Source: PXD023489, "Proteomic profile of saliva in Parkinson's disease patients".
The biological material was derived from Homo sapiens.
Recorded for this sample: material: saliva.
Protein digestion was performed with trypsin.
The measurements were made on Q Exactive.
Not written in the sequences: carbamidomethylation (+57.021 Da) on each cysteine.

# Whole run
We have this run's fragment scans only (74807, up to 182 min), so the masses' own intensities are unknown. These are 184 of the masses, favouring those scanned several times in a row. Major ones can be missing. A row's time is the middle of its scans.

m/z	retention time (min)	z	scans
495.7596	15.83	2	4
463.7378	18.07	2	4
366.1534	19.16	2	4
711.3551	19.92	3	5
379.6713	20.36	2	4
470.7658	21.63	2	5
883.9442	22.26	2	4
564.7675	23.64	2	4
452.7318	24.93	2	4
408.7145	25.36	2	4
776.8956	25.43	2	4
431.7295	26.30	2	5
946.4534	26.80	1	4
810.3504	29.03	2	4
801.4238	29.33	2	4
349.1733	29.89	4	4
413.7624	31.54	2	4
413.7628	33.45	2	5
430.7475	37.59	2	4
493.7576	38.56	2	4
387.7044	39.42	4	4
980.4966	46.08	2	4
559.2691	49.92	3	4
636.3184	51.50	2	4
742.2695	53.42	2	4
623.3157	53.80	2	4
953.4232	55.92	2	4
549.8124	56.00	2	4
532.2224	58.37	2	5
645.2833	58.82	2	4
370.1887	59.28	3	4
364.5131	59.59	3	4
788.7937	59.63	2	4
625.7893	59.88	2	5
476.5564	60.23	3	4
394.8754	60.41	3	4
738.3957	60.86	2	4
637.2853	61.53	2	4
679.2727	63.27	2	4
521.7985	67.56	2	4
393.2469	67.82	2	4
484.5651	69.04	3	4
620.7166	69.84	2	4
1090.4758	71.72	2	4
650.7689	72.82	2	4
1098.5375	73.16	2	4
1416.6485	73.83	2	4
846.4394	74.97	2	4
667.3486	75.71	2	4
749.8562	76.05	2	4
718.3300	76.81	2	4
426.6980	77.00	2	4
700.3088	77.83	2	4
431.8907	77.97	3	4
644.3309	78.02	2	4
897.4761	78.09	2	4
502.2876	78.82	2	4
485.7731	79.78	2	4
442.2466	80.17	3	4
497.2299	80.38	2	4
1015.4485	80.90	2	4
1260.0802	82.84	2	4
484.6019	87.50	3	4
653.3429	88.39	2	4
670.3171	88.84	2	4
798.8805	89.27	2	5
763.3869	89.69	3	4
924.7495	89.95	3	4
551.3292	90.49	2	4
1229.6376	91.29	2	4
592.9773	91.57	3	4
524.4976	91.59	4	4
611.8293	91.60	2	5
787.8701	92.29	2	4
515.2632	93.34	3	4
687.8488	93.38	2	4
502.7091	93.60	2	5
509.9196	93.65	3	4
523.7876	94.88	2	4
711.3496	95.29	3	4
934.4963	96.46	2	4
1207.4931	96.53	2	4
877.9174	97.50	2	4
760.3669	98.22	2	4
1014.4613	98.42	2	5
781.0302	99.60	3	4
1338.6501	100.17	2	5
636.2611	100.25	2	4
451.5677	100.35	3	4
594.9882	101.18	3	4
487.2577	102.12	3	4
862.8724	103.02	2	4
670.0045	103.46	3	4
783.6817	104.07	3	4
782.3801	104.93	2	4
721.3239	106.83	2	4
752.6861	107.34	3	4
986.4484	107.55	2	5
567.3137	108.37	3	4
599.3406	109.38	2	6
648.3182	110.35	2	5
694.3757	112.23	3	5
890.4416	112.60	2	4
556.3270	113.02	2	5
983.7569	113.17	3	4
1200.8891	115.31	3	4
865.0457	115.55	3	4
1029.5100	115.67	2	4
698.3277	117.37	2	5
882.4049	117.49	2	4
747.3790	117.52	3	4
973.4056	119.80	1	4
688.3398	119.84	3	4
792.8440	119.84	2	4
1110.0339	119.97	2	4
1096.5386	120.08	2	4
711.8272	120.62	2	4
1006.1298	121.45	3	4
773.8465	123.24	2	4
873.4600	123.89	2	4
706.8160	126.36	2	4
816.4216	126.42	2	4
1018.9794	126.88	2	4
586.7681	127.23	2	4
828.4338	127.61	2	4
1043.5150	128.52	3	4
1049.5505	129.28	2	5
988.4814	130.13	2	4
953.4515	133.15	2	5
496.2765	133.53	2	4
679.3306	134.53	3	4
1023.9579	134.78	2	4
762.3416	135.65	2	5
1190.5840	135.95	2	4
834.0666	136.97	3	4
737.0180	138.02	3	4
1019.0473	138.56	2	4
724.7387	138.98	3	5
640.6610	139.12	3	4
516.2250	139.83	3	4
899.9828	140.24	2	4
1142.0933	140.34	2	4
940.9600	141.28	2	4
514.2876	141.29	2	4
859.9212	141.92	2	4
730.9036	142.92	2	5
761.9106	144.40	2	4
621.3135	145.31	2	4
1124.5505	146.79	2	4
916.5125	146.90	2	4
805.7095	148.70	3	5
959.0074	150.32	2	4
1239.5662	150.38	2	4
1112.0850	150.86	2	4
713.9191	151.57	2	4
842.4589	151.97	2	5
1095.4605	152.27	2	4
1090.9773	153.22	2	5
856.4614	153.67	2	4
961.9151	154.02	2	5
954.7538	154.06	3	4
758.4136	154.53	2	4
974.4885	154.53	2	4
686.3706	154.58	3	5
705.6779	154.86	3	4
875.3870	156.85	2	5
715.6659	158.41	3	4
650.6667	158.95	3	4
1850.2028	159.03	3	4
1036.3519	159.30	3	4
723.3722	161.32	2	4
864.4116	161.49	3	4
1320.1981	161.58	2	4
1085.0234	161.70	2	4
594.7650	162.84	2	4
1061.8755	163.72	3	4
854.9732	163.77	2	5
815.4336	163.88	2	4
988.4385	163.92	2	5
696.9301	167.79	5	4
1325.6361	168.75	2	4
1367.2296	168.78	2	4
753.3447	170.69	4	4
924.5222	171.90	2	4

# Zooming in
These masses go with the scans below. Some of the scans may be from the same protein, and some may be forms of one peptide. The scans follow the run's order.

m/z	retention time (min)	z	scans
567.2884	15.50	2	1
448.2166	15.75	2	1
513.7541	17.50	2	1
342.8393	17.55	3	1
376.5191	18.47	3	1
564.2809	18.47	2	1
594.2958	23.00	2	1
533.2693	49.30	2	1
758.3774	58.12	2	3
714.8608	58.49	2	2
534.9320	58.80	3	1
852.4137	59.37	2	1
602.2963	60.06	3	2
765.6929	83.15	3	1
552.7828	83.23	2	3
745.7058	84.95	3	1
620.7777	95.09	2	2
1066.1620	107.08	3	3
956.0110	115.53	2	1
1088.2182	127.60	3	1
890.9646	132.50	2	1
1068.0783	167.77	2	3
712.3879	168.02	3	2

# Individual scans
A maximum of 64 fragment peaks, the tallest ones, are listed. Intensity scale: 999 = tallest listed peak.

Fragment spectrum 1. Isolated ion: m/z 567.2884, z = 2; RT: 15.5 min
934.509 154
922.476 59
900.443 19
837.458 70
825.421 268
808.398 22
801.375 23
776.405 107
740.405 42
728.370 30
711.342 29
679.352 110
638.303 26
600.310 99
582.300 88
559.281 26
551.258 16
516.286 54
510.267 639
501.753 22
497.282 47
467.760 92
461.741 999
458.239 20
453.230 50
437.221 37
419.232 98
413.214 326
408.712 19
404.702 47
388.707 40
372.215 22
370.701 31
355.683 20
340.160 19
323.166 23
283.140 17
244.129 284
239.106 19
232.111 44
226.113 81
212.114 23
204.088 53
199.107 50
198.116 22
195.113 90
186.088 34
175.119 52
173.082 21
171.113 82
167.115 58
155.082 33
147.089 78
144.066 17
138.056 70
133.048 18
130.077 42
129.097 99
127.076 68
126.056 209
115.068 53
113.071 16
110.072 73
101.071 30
Best match: GPGPPQGDPGVR
Chance of being right: 40%
Could also be: GPPGPQGDPGVR (35%)
The peaks leave doubt about the order of one residue pair.
Fragment assignments, assuming the first: 175.119 = y1; 600.310 = y6; 728.370 = y7; 825.421 = y8; 413.214 = y8 2+; 922.476 = y9; 461.741 = y9 2+; 155.082 = b2; 582.300 = y6-H2O; 711.342 = y7-NH3; 355.683 = y7-H2O 2+; 808.398 = y8-NH3; 404.702 = y8-NH3 2+; 453.230 = y9-NH3 2+; 283.140 = int PQG; 101.071 = imm(Q)

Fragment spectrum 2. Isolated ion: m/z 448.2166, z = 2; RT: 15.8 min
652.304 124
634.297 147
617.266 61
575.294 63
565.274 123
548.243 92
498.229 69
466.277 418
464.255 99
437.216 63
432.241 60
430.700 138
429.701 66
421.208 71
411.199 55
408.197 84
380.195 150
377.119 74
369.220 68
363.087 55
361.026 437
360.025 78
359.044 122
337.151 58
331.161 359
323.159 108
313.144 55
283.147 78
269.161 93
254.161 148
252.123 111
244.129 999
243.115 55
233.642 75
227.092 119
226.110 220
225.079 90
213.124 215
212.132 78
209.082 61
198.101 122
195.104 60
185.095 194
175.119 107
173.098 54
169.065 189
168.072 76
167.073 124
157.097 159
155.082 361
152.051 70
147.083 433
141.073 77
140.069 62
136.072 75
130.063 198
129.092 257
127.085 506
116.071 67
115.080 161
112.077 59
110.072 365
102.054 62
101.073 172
Best match: none found

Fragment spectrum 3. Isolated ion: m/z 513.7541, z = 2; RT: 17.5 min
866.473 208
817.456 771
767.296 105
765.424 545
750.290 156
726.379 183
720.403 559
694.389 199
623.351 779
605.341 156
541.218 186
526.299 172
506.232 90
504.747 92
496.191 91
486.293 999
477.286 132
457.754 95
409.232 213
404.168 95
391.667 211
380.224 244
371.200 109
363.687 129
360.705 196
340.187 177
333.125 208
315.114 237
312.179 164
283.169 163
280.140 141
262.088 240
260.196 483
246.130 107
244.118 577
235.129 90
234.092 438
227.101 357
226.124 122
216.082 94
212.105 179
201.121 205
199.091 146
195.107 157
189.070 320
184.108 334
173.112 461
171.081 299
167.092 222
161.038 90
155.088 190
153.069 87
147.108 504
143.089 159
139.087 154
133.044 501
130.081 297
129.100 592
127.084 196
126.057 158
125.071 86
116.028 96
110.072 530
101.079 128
Best match: CTAAHPELK
Chance of being right: 99%
Fragment assignments: 260.196 = y2; 486.293 = y4; 623.351 = y5; 312.179 = y5 2+; 694.389 = y6; 765.424 = y7; 866.473 = y8; 262.088 = b2; 333.125 = b3; 541.218 = b5; 605.341 = y5-H2O; 315.114 = b3-H2O; 133.044 = a1; 234.092 = a2; 504.747 = parent-H2O 2+; 280.140 = int AAH; 340.187 = int PEL; 110.072 = imm(H)

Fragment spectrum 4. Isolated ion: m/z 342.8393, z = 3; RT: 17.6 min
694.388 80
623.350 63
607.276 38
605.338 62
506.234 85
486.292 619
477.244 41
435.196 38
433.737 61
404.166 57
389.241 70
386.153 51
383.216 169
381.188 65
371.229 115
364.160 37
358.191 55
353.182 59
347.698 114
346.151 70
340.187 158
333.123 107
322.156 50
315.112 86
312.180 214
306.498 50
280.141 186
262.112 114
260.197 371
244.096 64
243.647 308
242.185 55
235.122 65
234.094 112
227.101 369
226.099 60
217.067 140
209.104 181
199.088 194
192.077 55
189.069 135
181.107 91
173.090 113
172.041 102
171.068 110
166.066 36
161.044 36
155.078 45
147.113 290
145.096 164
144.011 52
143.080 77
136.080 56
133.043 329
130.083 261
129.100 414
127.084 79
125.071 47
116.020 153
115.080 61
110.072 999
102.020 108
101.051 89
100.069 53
Same neutral mass as scan 3, at another charge and at about the same time. Recurring here: scan 3's b3, y2, y4, y5, y5 2+ and y6.
Best match: CTAAHPELK
Chance of being right: 99%
Fragment assignments: 147.113 = y1; 260.197 = y2; 389.241 = y3; 486.292 = y4; 243.647 = y4 2+; 623.350 = y5; 312.180 = y5 2+; 694.388 = y6; 347.698 = y6 2+; 383.216 = y7 2+; 433.737 = y8 2+; 333.123 = b3; 242.185 = y2-H2O; 371.229 = y3-H2O; 605.338 = y5-H2O; 315.112 = b3-H2O; 386.153 = b4-H2O; 262.112 = b5-H2O 2+; 133.043 = a1; 143.080 = int AA; 181.107 = int AH-CO; 209.104 = int AH; 227.101 = int PE; 280.141 = int AAH; 340.187 = int PEL; 346.151 = int HPE-H2O; 364.160 = int HPE; 381.188 = int TAAH; 435.196 = int AHPE; 477.244 = int HPEL; 110.072 = imm(H)

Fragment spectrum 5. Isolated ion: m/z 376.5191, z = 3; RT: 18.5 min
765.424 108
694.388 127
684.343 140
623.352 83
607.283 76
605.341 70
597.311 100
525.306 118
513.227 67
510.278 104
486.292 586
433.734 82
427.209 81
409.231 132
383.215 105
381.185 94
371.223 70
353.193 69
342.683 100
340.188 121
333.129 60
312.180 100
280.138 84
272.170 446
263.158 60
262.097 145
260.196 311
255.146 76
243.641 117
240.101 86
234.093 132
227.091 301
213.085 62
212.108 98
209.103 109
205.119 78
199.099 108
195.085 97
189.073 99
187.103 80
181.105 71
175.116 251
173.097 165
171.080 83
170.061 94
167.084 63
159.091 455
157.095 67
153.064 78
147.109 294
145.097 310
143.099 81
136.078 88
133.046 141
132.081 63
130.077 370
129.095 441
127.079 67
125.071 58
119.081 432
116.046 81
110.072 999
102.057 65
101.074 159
Against scan 4, this peptide measures about 101.04 Da heavier. Recurring here: scan 4's y2, y4, y5, y5 2+, y6 and y7 2+.
Best match: TCTAAHPELK
Chance of being right: 90%
Fragment assignments: 260.196 = y2; 486.292 = y4; 623.352 = y5; 312.180 = y5 2+; 694.388 = y6; 765.424 = y7; 383.215 = y7 2+; 605.341 = y5-H2O; 234.093 = a2; 280.138 = int AAH; 340.188 = int PEL; 381.185 = int TAAH; 110.072 = imm(H)

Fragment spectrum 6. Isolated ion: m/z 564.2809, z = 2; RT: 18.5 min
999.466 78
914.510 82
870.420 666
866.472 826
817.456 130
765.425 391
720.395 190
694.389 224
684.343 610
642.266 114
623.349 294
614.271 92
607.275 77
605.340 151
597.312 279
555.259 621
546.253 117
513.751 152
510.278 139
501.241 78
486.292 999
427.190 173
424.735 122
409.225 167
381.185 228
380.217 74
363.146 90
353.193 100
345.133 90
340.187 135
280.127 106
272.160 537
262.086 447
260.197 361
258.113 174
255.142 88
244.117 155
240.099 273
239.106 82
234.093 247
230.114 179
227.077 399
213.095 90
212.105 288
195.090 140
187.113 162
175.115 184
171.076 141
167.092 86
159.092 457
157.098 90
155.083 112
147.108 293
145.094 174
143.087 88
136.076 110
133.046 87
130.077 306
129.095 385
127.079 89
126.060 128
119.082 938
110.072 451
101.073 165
Same neutral mass as scan 5, in a different charge state and at about the same time. The peaks in common include scan 5's y2, y4, y5, y6 and y7.
Best match: TCTAAHPELK
Chance of being right: 99%
Fragment assignments: 260.197 = y2; 486.292 = y4; 623.349 = y5; 694.389 = y6; 765.425 = y7; 866.472 = y8; 513.751 = y9 2+; 262.086 = b2; 642.266 = b6; 605.340 = y5-H2O; 424.735 = y8-H2O 2+; 234.093 = a2; 614.271 = a6; 340.187 = int PEL; 381.185 = int TAAH; 110.072 = imm(H)

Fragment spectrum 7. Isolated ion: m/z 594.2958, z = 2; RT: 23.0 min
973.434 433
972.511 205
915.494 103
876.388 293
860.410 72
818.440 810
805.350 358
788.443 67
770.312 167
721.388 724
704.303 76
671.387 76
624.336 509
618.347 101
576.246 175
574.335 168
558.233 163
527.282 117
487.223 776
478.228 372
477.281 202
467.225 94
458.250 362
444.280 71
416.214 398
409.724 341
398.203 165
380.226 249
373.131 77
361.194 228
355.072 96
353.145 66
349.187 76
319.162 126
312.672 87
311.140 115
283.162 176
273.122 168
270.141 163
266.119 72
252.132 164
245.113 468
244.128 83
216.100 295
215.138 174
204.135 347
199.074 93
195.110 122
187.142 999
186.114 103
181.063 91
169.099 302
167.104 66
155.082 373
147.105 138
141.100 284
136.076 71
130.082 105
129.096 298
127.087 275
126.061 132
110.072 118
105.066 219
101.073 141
Best match: TLPATQCPDGK
Chance of being right: 90%
Fragment assignments: 204.135 = y2; 319.162 = y3; 416.214 = y4; 576.246 = y5; 704.303 = y6; 805.350 = y7; 876.388 = y8; 973.434 = y9; 487.223 = y9 2+; 215.138 = b2; 398.203 = y4-H2O; 558.233 = y5-H2O; 187.142 = a2

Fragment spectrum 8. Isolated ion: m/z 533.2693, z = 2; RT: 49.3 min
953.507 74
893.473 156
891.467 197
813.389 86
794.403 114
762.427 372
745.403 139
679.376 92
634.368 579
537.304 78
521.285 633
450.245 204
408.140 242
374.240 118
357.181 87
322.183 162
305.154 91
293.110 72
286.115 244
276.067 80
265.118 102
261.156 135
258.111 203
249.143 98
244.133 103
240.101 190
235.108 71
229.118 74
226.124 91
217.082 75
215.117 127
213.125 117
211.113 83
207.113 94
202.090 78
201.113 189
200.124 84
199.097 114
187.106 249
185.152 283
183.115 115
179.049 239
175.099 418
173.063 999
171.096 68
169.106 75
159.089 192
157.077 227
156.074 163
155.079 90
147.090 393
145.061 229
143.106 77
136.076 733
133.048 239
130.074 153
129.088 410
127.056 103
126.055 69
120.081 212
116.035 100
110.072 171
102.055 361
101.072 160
Best match: SSEQLAQFR
Chance of being right: 99%
Fragment assignments: 322.183 = y2; 450.245 = y3; 521.285 = y4; 634.368 = y5; 762.427 = y6; 891.467 = y7; 745.403 = y6-NH3; 101.072 = imm(Q); 102.055 = imm(E); 120.081 = imm(F)

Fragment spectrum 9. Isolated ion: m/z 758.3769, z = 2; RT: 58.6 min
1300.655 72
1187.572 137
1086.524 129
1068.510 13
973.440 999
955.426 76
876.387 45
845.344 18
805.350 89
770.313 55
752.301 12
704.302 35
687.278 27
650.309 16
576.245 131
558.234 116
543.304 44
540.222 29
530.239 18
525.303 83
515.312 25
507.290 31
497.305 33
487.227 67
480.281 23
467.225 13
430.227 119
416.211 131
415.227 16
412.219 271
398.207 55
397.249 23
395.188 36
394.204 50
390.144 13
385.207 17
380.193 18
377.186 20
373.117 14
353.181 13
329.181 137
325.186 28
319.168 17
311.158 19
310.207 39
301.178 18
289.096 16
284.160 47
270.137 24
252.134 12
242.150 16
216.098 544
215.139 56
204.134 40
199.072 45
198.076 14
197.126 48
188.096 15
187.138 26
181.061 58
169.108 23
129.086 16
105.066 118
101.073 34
Relative to scan 7, the neutral mass is about 328.16 Da heavier. Shared peaks include scan 7's y2, y4, y5, y6, y7, y8, y9 and y9 2+.
Best match: SQLTLPATQCPDGK
Chance of being right: 99%
Fragment assignments: 204.134 = y2; 416.211 = y4; 576.245 = y5; 704.302 = y6; 805.350 = y7; 876.387 = y8; 973.440 = y9; 487.227 = y9 2+; 1086.524 = y10; 1187.572 = y11; 1300.655 = y12; 216.098 = b2; 329.181 = b3; 430.227 = b4; 398.207 = y4-H2O; 558.234 = y5-H2O; 687.278 = y6-NH3; 955.426 = y9-H2O; 1068.510 = y10-H2O; 199.072 = b2-NH3; 412.219 = b4-H2O; 525.303 = b5-H2O; 197.126 = int LT-H2O; 215.139 = int LT; 242.150 = int QL; 289.096 = int QC; 373.117 = int CPD; 390.144 = int TQC

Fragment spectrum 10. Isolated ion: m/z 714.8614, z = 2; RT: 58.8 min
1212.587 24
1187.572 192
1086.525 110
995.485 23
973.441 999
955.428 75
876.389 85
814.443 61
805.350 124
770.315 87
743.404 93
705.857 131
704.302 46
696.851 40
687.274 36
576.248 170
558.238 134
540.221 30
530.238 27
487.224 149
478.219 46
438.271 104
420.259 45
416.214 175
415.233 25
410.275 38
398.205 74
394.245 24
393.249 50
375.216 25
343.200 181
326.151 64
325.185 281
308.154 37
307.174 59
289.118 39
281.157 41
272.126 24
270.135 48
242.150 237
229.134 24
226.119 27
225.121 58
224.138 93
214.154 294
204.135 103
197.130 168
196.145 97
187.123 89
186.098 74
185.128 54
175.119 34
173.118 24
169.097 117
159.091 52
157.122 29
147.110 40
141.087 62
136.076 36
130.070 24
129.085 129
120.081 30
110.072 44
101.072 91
Against scan 9, the neutral mass is about 87.03 Da lighter. The peaks in common include scan 9's y5, y6, y7, y8, y9, y9 2+, y10 and y11. Moved by the same mass: that scan's b3 to 242.150 (b2 here), b4 to 343.200 (b3 here).
Best match: QLTLPATQCPDGK
Chance of being right: 99%
Fragment assignments: 147.110 = y1; 204.135 = y2; 416.214 = y4; 576.248 = y5; 704.302 = y6; 805.350 = y7; 876.389 = y8; 973.441 = y9; 487.224 = y9 2+; 1086.525 = y10; 1187.572 = y11; 242.150 = b2; 343.200 = b3; 398.205 = y4-H2O; 558.238 = y5-H2O; 687.274 = y6-NH3; 955.428 = y9-H2O; 478.219 = y9-H2O 2+; 224.138 = b2-H2O; 225.121 = b2-NH3; 325.185 = b3-H2O; 438.271 = b4-H2O; 101.072 = a1; 214.154 = a2; 705.857 = parent-H2O 2+; 169.097 = int PA

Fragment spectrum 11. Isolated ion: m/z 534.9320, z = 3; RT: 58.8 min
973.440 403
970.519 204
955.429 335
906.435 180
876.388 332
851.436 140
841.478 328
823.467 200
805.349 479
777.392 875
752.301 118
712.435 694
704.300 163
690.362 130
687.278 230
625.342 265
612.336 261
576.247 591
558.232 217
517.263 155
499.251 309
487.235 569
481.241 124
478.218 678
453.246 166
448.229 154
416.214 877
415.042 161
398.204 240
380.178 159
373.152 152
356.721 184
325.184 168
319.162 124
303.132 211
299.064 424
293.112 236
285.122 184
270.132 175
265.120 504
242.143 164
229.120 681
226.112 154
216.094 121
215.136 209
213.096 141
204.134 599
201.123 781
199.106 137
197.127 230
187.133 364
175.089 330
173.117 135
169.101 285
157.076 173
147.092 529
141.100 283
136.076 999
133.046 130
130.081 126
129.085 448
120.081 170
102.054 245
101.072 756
Against scan 9, the neutral mass is about 87.03 Da heavier. Recurring here: scan 9's y2, y5, y6, y7, y8 and y9. Moved by the same mass: scan 9's b2 to 303.132 (b3 here), b3 to 416.214 (b4 here), b4 to 517.263 (b5 here).
Best match: SSQLTLPATQCPDGK
Chance of being right: 99%
Fragment assignments: 204.134 = y2; 319.162 = y3; 576.247 = y5; 704.300 = y6; 805.349 = y7; 876.388 = y8; 973.440 = y9; 303.132 = b3; 416.214 = b4; 517.263 = b5; 558.232 = y5-H2O; 687.278 = y6-NH3; 955.429 = y9-H2O; 478.218 = y9-H2O 2+; 285.122 = b3-H2O; 398.204 = b4-H2O; 499.251 = b5-H2O; 612.336 = b6-H2O; 101.072 = imm(Q)

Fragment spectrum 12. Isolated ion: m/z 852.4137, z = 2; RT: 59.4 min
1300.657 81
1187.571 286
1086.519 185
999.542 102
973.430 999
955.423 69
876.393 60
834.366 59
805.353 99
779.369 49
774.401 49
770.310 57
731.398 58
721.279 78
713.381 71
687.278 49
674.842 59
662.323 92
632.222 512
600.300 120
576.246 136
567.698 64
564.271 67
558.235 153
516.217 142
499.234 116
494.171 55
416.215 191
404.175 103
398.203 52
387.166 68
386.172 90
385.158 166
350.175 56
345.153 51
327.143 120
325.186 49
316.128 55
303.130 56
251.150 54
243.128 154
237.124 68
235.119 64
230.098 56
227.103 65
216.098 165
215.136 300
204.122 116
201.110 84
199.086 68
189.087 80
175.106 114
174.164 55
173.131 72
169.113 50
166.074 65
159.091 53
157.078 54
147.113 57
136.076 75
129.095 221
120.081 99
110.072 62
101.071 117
Compared with scan 11, the neutral mass is about 101.04 Da heavier. Recurring here: scan 11's y5, y7, y8 and y9. Shifted by that mass: scan 11's b3 to 404.175 (b4 here).
Best match: TSSQLTLPATQCPDGK
Chance of being right: 99%
Fragment assignments: 147.113 = y1; 416.215 = y4; 576.246 = y5; 805.353 = y7; 876.393 = y8; 973.430 = y9; 1086.519 = y10; 1187.571 = y11; 1300.657 = y12; 189.087 = b2; 404.175 = b4; 731.398 = b7; 398.203 = y4-H2O; 558.235 = y5-H2O; 687.278 = y6-NH3; 955.423 = y9-H2O; 386.172 = b4-H2O; 600.300 = b6-H2O; 713.381 = b7-H2O; 216.098 = int SQ; 303.130 = int SSQ; 101.071 = imm(Q)

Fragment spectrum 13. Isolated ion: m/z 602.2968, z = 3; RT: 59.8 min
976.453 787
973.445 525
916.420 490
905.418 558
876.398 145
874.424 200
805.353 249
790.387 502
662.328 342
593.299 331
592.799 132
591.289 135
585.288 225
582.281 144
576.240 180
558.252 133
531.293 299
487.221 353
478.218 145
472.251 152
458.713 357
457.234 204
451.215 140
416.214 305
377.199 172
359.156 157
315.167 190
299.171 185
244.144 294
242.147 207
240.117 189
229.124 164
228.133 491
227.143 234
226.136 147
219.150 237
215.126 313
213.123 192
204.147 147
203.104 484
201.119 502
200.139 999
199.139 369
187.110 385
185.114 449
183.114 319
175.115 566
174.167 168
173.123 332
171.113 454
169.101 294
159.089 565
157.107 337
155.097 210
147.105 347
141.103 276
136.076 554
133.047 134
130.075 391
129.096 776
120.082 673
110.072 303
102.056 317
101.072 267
Compared with scan 12, this peptide measures about 101.06 Da heavier. Shared peaks include scan 12's y4, y5, y7, y8 and y9.
Best match: TTSSQLTLPATQCPDGK
Chance of being right: 85%
Fragment assignments: 416.214 = y4; 576.240 = y5; 805.353 = y7; 876.398 = y8; 973.445 = y9; 487.221 = y9 2+; 203.104 = b2; 187.110 = y2-NH3; 478.218 = y9-H2O 2+; 585.288 = y11-H2O 2+; 359.156 = b4-H2O; 101.072 = imm(Q)

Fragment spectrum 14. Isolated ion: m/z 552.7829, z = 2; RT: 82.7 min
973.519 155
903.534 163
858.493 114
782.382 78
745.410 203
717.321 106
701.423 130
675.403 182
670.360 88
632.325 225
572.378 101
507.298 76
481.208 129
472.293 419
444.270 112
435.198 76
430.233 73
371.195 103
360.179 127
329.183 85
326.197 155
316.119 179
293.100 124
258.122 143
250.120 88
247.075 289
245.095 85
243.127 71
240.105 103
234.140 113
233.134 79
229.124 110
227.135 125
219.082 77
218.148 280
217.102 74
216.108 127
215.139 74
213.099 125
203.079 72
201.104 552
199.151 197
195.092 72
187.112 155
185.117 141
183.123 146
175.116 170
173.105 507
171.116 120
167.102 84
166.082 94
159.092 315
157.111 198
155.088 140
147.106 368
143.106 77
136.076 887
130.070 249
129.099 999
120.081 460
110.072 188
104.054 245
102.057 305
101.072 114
Best match: MDLIEQVEK
Chance of being right: 75%
Fragment assignments: 632.325 = y5; 745.410 = y6; 858.493 = y7; 973.519 = y8; 247.075 = b2; 219.082 = a2; 101.072 = imm(Q); 102.057 = imm(E); 104.054 = imm(M)

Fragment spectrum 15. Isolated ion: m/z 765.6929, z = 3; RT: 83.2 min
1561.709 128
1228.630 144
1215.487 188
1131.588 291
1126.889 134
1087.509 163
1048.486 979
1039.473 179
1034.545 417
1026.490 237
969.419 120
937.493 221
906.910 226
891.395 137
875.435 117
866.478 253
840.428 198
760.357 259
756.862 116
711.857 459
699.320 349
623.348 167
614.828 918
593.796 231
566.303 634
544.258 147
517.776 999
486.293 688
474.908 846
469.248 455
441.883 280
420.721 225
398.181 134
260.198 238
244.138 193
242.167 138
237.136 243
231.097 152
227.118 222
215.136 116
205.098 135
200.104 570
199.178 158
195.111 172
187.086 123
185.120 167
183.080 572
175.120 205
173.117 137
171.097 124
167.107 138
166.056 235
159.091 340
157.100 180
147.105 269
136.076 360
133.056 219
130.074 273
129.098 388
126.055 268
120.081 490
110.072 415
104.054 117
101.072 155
Relative to scan 6, this peptide measures about 1167.51 Da heavier. Shared peaks include that scan's y2, y4, y5 and y8.
Best match: AQPWNHGETFTCTAAHPELK
Chance of being right: 90%
Fragment assignments: 260.198 = y2; 486.293 = y4; 623.348 = y5; 866.478 = y8; 1026.490 = y9; 1561.709 = y14; 906.910 = y16 2+; 1048.486 = y18 2+; 200.104 = b2; 1039.473 = y18-H2O 2+; 183.080 = b2-NH3; 398.181 = int PWN; 101.072 = imm(Q); 110.072 = imm(H); 120.081 = imm(F); 159.091 = imm(W)

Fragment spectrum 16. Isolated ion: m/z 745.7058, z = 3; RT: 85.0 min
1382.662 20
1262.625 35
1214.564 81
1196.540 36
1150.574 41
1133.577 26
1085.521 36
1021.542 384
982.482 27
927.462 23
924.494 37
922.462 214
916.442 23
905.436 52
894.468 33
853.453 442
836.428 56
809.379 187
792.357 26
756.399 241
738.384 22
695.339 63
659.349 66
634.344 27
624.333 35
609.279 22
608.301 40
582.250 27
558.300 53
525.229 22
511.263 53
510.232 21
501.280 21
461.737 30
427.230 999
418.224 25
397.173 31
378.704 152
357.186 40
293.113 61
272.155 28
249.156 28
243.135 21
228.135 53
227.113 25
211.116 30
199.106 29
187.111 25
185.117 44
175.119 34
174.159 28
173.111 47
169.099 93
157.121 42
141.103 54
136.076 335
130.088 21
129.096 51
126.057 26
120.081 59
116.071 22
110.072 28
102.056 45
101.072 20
Best match: SPNPEGINIYEPAPPTGPTQR
Chance of being right: 99%
Fragment assignments: 175.119 = y1; 501.280 = y4; 558.300 = y5; 659.349 = y6; 756.399 = y7; 378.704 = y7 2+; 853.453 = y8; 427.230 = y8 2+; 924.494 = y9; 1021.542 = y10; 1150.574 = y11; 525.229 = b5; 582.250 = b6; 695.339 = b7; 809.379 = b8; 922.462 = b9; 1085.521 = b10; 1214.564 = b11; 1382.662 = b13; 738.384 = y7-H2O; 836.428 = y8-NH3; 418.224 = y8-H2O 2+; 792.357 = b8-NH3; 905.436 = b9-NH3; 894.468 = a9; 141.103 = int PA-CO; 169.099 = int PA; 228.135 = int IN; 293.113 = int YE; 608.301 = int PNPEGI; 624.333 = int PEGINI; 101.072 = imm(Q); 102.056 = imm(E); 136.076 = imm(Y)

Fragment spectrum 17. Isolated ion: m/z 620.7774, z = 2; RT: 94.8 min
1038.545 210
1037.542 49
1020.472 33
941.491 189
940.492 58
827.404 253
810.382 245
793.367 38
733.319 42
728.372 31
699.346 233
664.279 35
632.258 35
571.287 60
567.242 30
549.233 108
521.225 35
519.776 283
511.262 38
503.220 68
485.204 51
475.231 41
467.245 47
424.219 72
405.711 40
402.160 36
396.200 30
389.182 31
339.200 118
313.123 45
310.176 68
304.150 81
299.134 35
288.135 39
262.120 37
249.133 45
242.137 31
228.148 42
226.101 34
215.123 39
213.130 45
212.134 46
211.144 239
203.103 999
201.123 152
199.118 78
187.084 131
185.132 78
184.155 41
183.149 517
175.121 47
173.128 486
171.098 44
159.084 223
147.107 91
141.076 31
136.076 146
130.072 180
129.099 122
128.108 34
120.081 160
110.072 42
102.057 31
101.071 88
Best match: DASGATFTWTPS
Chance of being right: 65%
Fragment assignments: 203.103 = y2; 304.150 = y3; 402.160 = b5; 503.220 = b6; 485.204 = b6-H2O; 632.258 = b7-H2O; 733.319 = b8-H2O; 389.182 = int TWT; 120.081 = imm(F)

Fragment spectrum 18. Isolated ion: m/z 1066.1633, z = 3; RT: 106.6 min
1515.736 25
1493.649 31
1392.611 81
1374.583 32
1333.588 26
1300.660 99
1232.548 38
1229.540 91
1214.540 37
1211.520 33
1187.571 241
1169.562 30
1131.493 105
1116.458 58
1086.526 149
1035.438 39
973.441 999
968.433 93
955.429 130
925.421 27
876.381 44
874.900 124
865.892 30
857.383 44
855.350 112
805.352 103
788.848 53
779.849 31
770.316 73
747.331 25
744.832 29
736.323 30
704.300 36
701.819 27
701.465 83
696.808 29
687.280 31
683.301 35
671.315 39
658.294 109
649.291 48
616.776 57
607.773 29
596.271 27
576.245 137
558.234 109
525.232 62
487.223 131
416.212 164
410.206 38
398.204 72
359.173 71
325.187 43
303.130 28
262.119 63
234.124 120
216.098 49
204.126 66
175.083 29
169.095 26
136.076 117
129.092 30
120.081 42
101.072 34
Compared with scan 13, the neutral mass is about 1391.60 Da heavier. The peaks in common include that scan's y4, y5, y7, y8, y9 and y9 2+.
Best match: NFPPSQDASGDLYTTSSQLTLPATQCPDGK
Chance of being right: 99%
Fragment assignments: 416.212 = y4; 576.245 = y5; 704.300 = y6; 805.352 = y7; 876.381 = y8; 973.441 = y9; 487.223 = y9 2+; 1086.526 = y10; 1187.571 = y11; 1300.660 = y12; 1515.736 = y14; 262.119 = b2; 359.173 = b3; 671.315 = b6; 857.383 = b8; 1116.458 = b11; 1229.540 = b12; 1392.611 = b13; 1493.649 = b14; 398.204 = y4-H2O; 558.234 = y5-H2O; 687.280 = y6-NH3; 955.429 = y9-H2O; 1169.562 = y11-H2O; 1211.520 = b12-H2O; 1374.583 = b13-H2O; 234.124 = a2; 169.095 = int PA; 216.098 = int SQ; 303.130 = int SSQ; 410.206 = int PPSQ; 525.232 = int PPSQD; 596.271 = int PPSQDA; 101.072 = imm(Q); 120.081 = imm(F); 136.076 = imm(Y)

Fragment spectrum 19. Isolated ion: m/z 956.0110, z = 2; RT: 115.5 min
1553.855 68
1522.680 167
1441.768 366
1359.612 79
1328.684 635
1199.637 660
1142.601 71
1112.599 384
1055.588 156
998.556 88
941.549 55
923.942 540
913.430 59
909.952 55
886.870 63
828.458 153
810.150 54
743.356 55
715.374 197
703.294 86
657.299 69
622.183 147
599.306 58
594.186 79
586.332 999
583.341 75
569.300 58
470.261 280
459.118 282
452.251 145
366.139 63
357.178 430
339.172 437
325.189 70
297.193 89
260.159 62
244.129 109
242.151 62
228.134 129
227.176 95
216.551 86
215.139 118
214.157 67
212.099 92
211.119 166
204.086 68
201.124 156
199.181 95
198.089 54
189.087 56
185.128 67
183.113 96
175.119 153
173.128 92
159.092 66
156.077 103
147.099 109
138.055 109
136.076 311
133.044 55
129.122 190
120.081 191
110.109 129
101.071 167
Best match: EVQLVETGGGLIQ[Deamidated]PGGSLR
Chance of being right: 99%
Fragment assignments: 175.119 = y1; 586.332 = y6; 715.374 = y7; 828.458 = y8; 941.549 = y9; 998.556 = y10; 1055.588 = y11; 1112.599 = y12; 1441.768 = y15; 357.178 = b3; 470.261 = b4; 569.300 = y6-NH3; 452.251 = b4-H2O; 201.124 = a2; 228.134 = int GGL; 101.071 = imm(Q)

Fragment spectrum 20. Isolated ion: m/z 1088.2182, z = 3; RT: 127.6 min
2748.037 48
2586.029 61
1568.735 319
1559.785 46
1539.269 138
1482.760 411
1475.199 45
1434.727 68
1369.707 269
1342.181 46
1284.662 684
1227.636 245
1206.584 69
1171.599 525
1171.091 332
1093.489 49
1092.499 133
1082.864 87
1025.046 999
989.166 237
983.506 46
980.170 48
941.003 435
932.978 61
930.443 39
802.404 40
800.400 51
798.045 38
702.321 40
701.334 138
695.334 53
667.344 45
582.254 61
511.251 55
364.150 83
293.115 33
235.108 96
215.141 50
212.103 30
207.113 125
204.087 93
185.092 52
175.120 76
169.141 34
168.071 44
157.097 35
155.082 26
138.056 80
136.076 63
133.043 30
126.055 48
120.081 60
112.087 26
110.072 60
Against scan 16, this peptide measures about 1027.54 Da heavier. The peaks in common include scan 16's b6, b7 and y1. Moved by the same mass, divided by the ion's charge: that scan's y8 2+ to 941.003 (y17 2+ here).
Best match: SPNPEGINIYEPAPPTGPTQRPLETLGNFR
Chance of being right: 90%
Fragment assignments: 175.120 = y1; 941.003 = y17 2+; 1025.046 = y19 2+; 1171.091 = y21 2+; 1227.636 = y22 2+; 1284.662 = y23 2+; 1369.707 = y25 2+; 1482.760 = y27 2+; 185.092 = b2; 582.254 = b6; 695.334 = b7; 157.097 = a2; 667.344 = a7; 155.082 = int GP; 212.103 = int PN; 215.141 = int TL; 293.115 = int YE; 511.251 = int PEGIN; 112.087 = imm(R-NH3); 120.081 = imm(F); 136.076 = imm(Y); 1171.599 = y21 2+ isotope

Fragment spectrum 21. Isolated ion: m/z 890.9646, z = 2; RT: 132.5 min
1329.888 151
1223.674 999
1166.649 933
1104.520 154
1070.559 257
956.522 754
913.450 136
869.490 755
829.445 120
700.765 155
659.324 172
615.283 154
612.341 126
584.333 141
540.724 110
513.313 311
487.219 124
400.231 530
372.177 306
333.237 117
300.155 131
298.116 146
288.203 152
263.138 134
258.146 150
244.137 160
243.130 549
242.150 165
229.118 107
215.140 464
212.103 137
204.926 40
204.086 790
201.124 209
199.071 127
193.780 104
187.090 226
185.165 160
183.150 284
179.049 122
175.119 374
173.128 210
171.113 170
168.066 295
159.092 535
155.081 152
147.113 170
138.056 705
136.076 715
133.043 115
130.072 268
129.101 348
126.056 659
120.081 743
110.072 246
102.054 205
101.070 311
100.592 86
Best match: LEEWGPLSGGLELPQR
Chance of being right: 99%
Fragment assignments: 175.119 = y1; 400.231 = y3; 513.313 = y4; 869.490 = y8; 956.522 = y9; 1166.649 = y11; 1223.674 = y12; 612.341 = y12 2+; 243.130 = b2; 372.177 = b3; 615.283 = b5; 215.140 = a2; 258.146 = int LSG; 300.155 = int GLE; 101.070 = imm(Q); 102.054 = imm(E); 159.092 = imm(W)

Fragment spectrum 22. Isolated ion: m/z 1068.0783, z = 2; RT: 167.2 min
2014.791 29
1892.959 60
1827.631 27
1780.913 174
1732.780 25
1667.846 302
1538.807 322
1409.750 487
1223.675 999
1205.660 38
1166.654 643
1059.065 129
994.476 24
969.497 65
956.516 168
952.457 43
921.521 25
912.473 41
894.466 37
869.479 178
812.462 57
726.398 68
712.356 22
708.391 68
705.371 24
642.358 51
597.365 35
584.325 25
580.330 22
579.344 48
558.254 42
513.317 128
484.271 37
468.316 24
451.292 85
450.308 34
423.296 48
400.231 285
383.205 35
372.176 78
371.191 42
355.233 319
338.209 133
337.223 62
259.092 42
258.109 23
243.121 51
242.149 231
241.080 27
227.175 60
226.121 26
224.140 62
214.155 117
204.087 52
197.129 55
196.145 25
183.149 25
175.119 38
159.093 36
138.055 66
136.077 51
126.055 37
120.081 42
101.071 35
Compared with scan 21, this peptide measures about 354.23 Da heavier. Recurring here: that scan's y1, y3, y4, y8, y9, y11 and y12. Moved by the same mass: that scan's b2 to 597.365 (b5 here), b3 to 726.398 (b6 here), b5 to 969.497 (b8 here).
Best match: QLLLEEWGPLSGGLELPQR
Chance of being right: 99%
Fragment assignments: 175.119 = y1; 400.231 = y3; 513.317 = y4; 642.358 = y5; 812.462 = y7; 869.479 = y8; 956.516 = y9; 1166.654 = y11; 1223.675 = y12; 1409.750 = y13; 705.371 = y13 2+; 1538.807 = y14; 1667.846 = y15; 1780.913 = y16; 242.149 = b2; 355.233 = b3; 468.316 = b4; 597.365 = b5; 726.398 = b6; 912.473 = b7; 969.497 = b8; 383.205 = y3-NH3; 1205.660 = y12-H2O; 224.140 = b2-H2O; 337.223 = b3-H2O; 338.209 = b3-NH3; 450.308 = b4-H2O; 451.292 = b4-NH3; 579.344 = b5-H2O; 580.330 = b5-NH3; 708.391 = b6-H2O; 894.466 = b7-H2O; 101.071 = a1; 214.155 = a2; 1059.065 = parent-H2O 2+; 227.175 = int LL; 241.080 = int EE-H2O; 259.092 = int EE; 372.176 = int LEE; 558.254 = int LEEW; 159.093 = imm(W)

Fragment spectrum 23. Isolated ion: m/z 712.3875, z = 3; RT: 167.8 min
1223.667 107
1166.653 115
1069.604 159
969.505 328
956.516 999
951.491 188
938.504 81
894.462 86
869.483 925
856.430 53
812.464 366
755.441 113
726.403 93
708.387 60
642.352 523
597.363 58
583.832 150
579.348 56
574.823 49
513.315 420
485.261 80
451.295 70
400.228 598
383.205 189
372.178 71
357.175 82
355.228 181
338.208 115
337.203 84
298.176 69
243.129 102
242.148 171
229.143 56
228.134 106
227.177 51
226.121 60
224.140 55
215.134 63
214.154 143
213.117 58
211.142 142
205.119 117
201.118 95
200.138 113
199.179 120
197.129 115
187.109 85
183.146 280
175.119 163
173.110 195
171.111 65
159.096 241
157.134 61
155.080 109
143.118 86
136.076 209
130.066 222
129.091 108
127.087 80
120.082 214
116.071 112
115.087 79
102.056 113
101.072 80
The same neutral mass as scan 22, at another charge. Recurring here: scan 22's y3, y4, y5, y7, y8, y9, y11 and y12.
Best match: QLLLEEWGPLSGGLELPQR
Chance of being right: 99%
Fragment assignments: 175.119 = y1; 400.228 = y3; 513.315 = y4; 642.352 = y5; 755.441 = y6; 812.464 = y7; 869.483 = y8; 956.516 = y9; 1069.604 = y10; 1166.653 = y11; 583.832 = y11 2+; 1223.667 = y12; 242.148 = b2; 355.228 = b3; 597.363 = b5; 726.403 = b6; 969.505 = b8; 383.205 = y3-NH3; 938.504 = y9-H2O; 574.823 = y11-H2O 2+; 224.140 = b2-H2O; 338.208 = b3-NH3; 451.295 = b4-NH3; 579.348 = b5-H2O; 708.387 = b6-H2O; 894.462 = b7-H2O; 951.491 = b8-H2O; 101.072 = a1; 214.154 = a2; 127.087 = int GP-CO; 143.118 = int GL-CO; 155.080 = int GP; 171.111 = int GL; 199.179 = int LL-CO; 211.142 = int PL; 227.177 = int LL; 228.134 = int GGL; 298.176 = int PLS; 357.175 = int GGLE; 372.178 = int LEE; 485.261 = int LLEE; 102.056 = imm(E)

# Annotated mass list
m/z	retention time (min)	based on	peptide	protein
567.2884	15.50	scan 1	GPGPPQGDPGVR (only a guess)	-
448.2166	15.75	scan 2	no label	-
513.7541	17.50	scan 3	CTAAHPELK	Immunoglobulin alpha-2 heavy chain (P0DOX2) (or a close relative)
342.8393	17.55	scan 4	CTAAHPELK	Immunoglobulin alpha-2 heavy chain (P0DOX2) (or a close relative)
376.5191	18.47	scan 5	TCTAAHPELK	Immunoglobulin alpha-2 heavy chain (P0DOX2) (or a close relative)
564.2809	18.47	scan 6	TCTAAHPELK	Immunoglobulin alpha-2 heavy chain (P0DOX2) (or a close relative)
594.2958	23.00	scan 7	TLPATQCPDGK	Immunoglobulin alpha-2 heavy chain (P0DOX2) (or a close relative)
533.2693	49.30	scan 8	SSEQLAQFR	CA1
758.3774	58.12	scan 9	SQLTLPATQCPDGK	Immunoglobulin alpha-2 heavy chain (P0DOX2) (or a close relative)
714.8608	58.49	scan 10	QLTLPATQCPDGK	Immunoglobulin alpha-2 heavy chain (P0DOX2) (or a close relative)
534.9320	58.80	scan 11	SSQLTLPATQCPDGK	Immunoglobulin alpha-2 heavy chain (P0DOX2) (or a close relative)
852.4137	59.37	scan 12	TSSQLTLPATQCPDGK	Immunoglobulin alpha-2 heavy chain (P0DOX2) (or a close relative)
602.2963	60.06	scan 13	TTSSQLTLPATQCPDGK	Immunoglobulin alpha-2 heavy chain (P0DOX2) (or a close relative)
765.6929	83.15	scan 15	AQPWNHGETFTCTAAHPELK	Immunoglobulin alpha-2 heavy chain (P0DOX2) (or a close relative)
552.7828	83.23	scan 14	MDLIEQVEK (uncertain)	OTUB1, if the peptide is right
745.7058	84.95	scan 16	SPNPEGINIYEPAPPTGPTQR	NCCRP1
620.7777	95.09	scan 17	DASGATFTWTPS (uncertain)	Immunoglobulin alpha-2 heavy chain (P0DOX2) (or a close relative), if the peptide is right
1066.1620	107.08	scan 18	NFPPSQDASGDLYTTSSQLTLPATQCPDGK	Immunoglobulin alpha-2 heavy chain (P0DOX2) (or a close relative)
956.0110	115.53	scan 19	EVQLVETGGGLIQ[Deamidated]PGGSLR	Immunoglobulin alpha-2 heavy chain (P0DOX2) (or a close relative)
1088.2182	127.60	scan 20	SPNPEGINIYEPAPPTGPTQRPLETLGNFR	NCCRP1
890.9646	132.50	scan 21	LEEWGPLSGGLELPQR	NCCRP1
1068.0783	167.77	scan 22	QLLLEEWGPLSGGLELPQR	NCCRP1
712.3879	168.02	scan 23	QLLLEEWGPLSGGLELPQR	NCCRP1

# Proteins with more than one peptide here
- Scans 3, 4, 5, 6, 7, 9, 10, 11, 12, 13, 15, 18 and 19: 11 peptides of Immunoglobulin alpha-2 heavy chain (P0DOX2). These scans cover residues 1-19, 167-196 and 295-314 of its 455 residues. Each could also come from a close relative. Scan 17 may belong here too.
- Scans 16, 20, 21, 22 and 23: 4 peptides of F-box only protein 50 (NCCRP1, Q6ZVX7). These scans cover residues 71-89 and 108-137 of its 275 residues.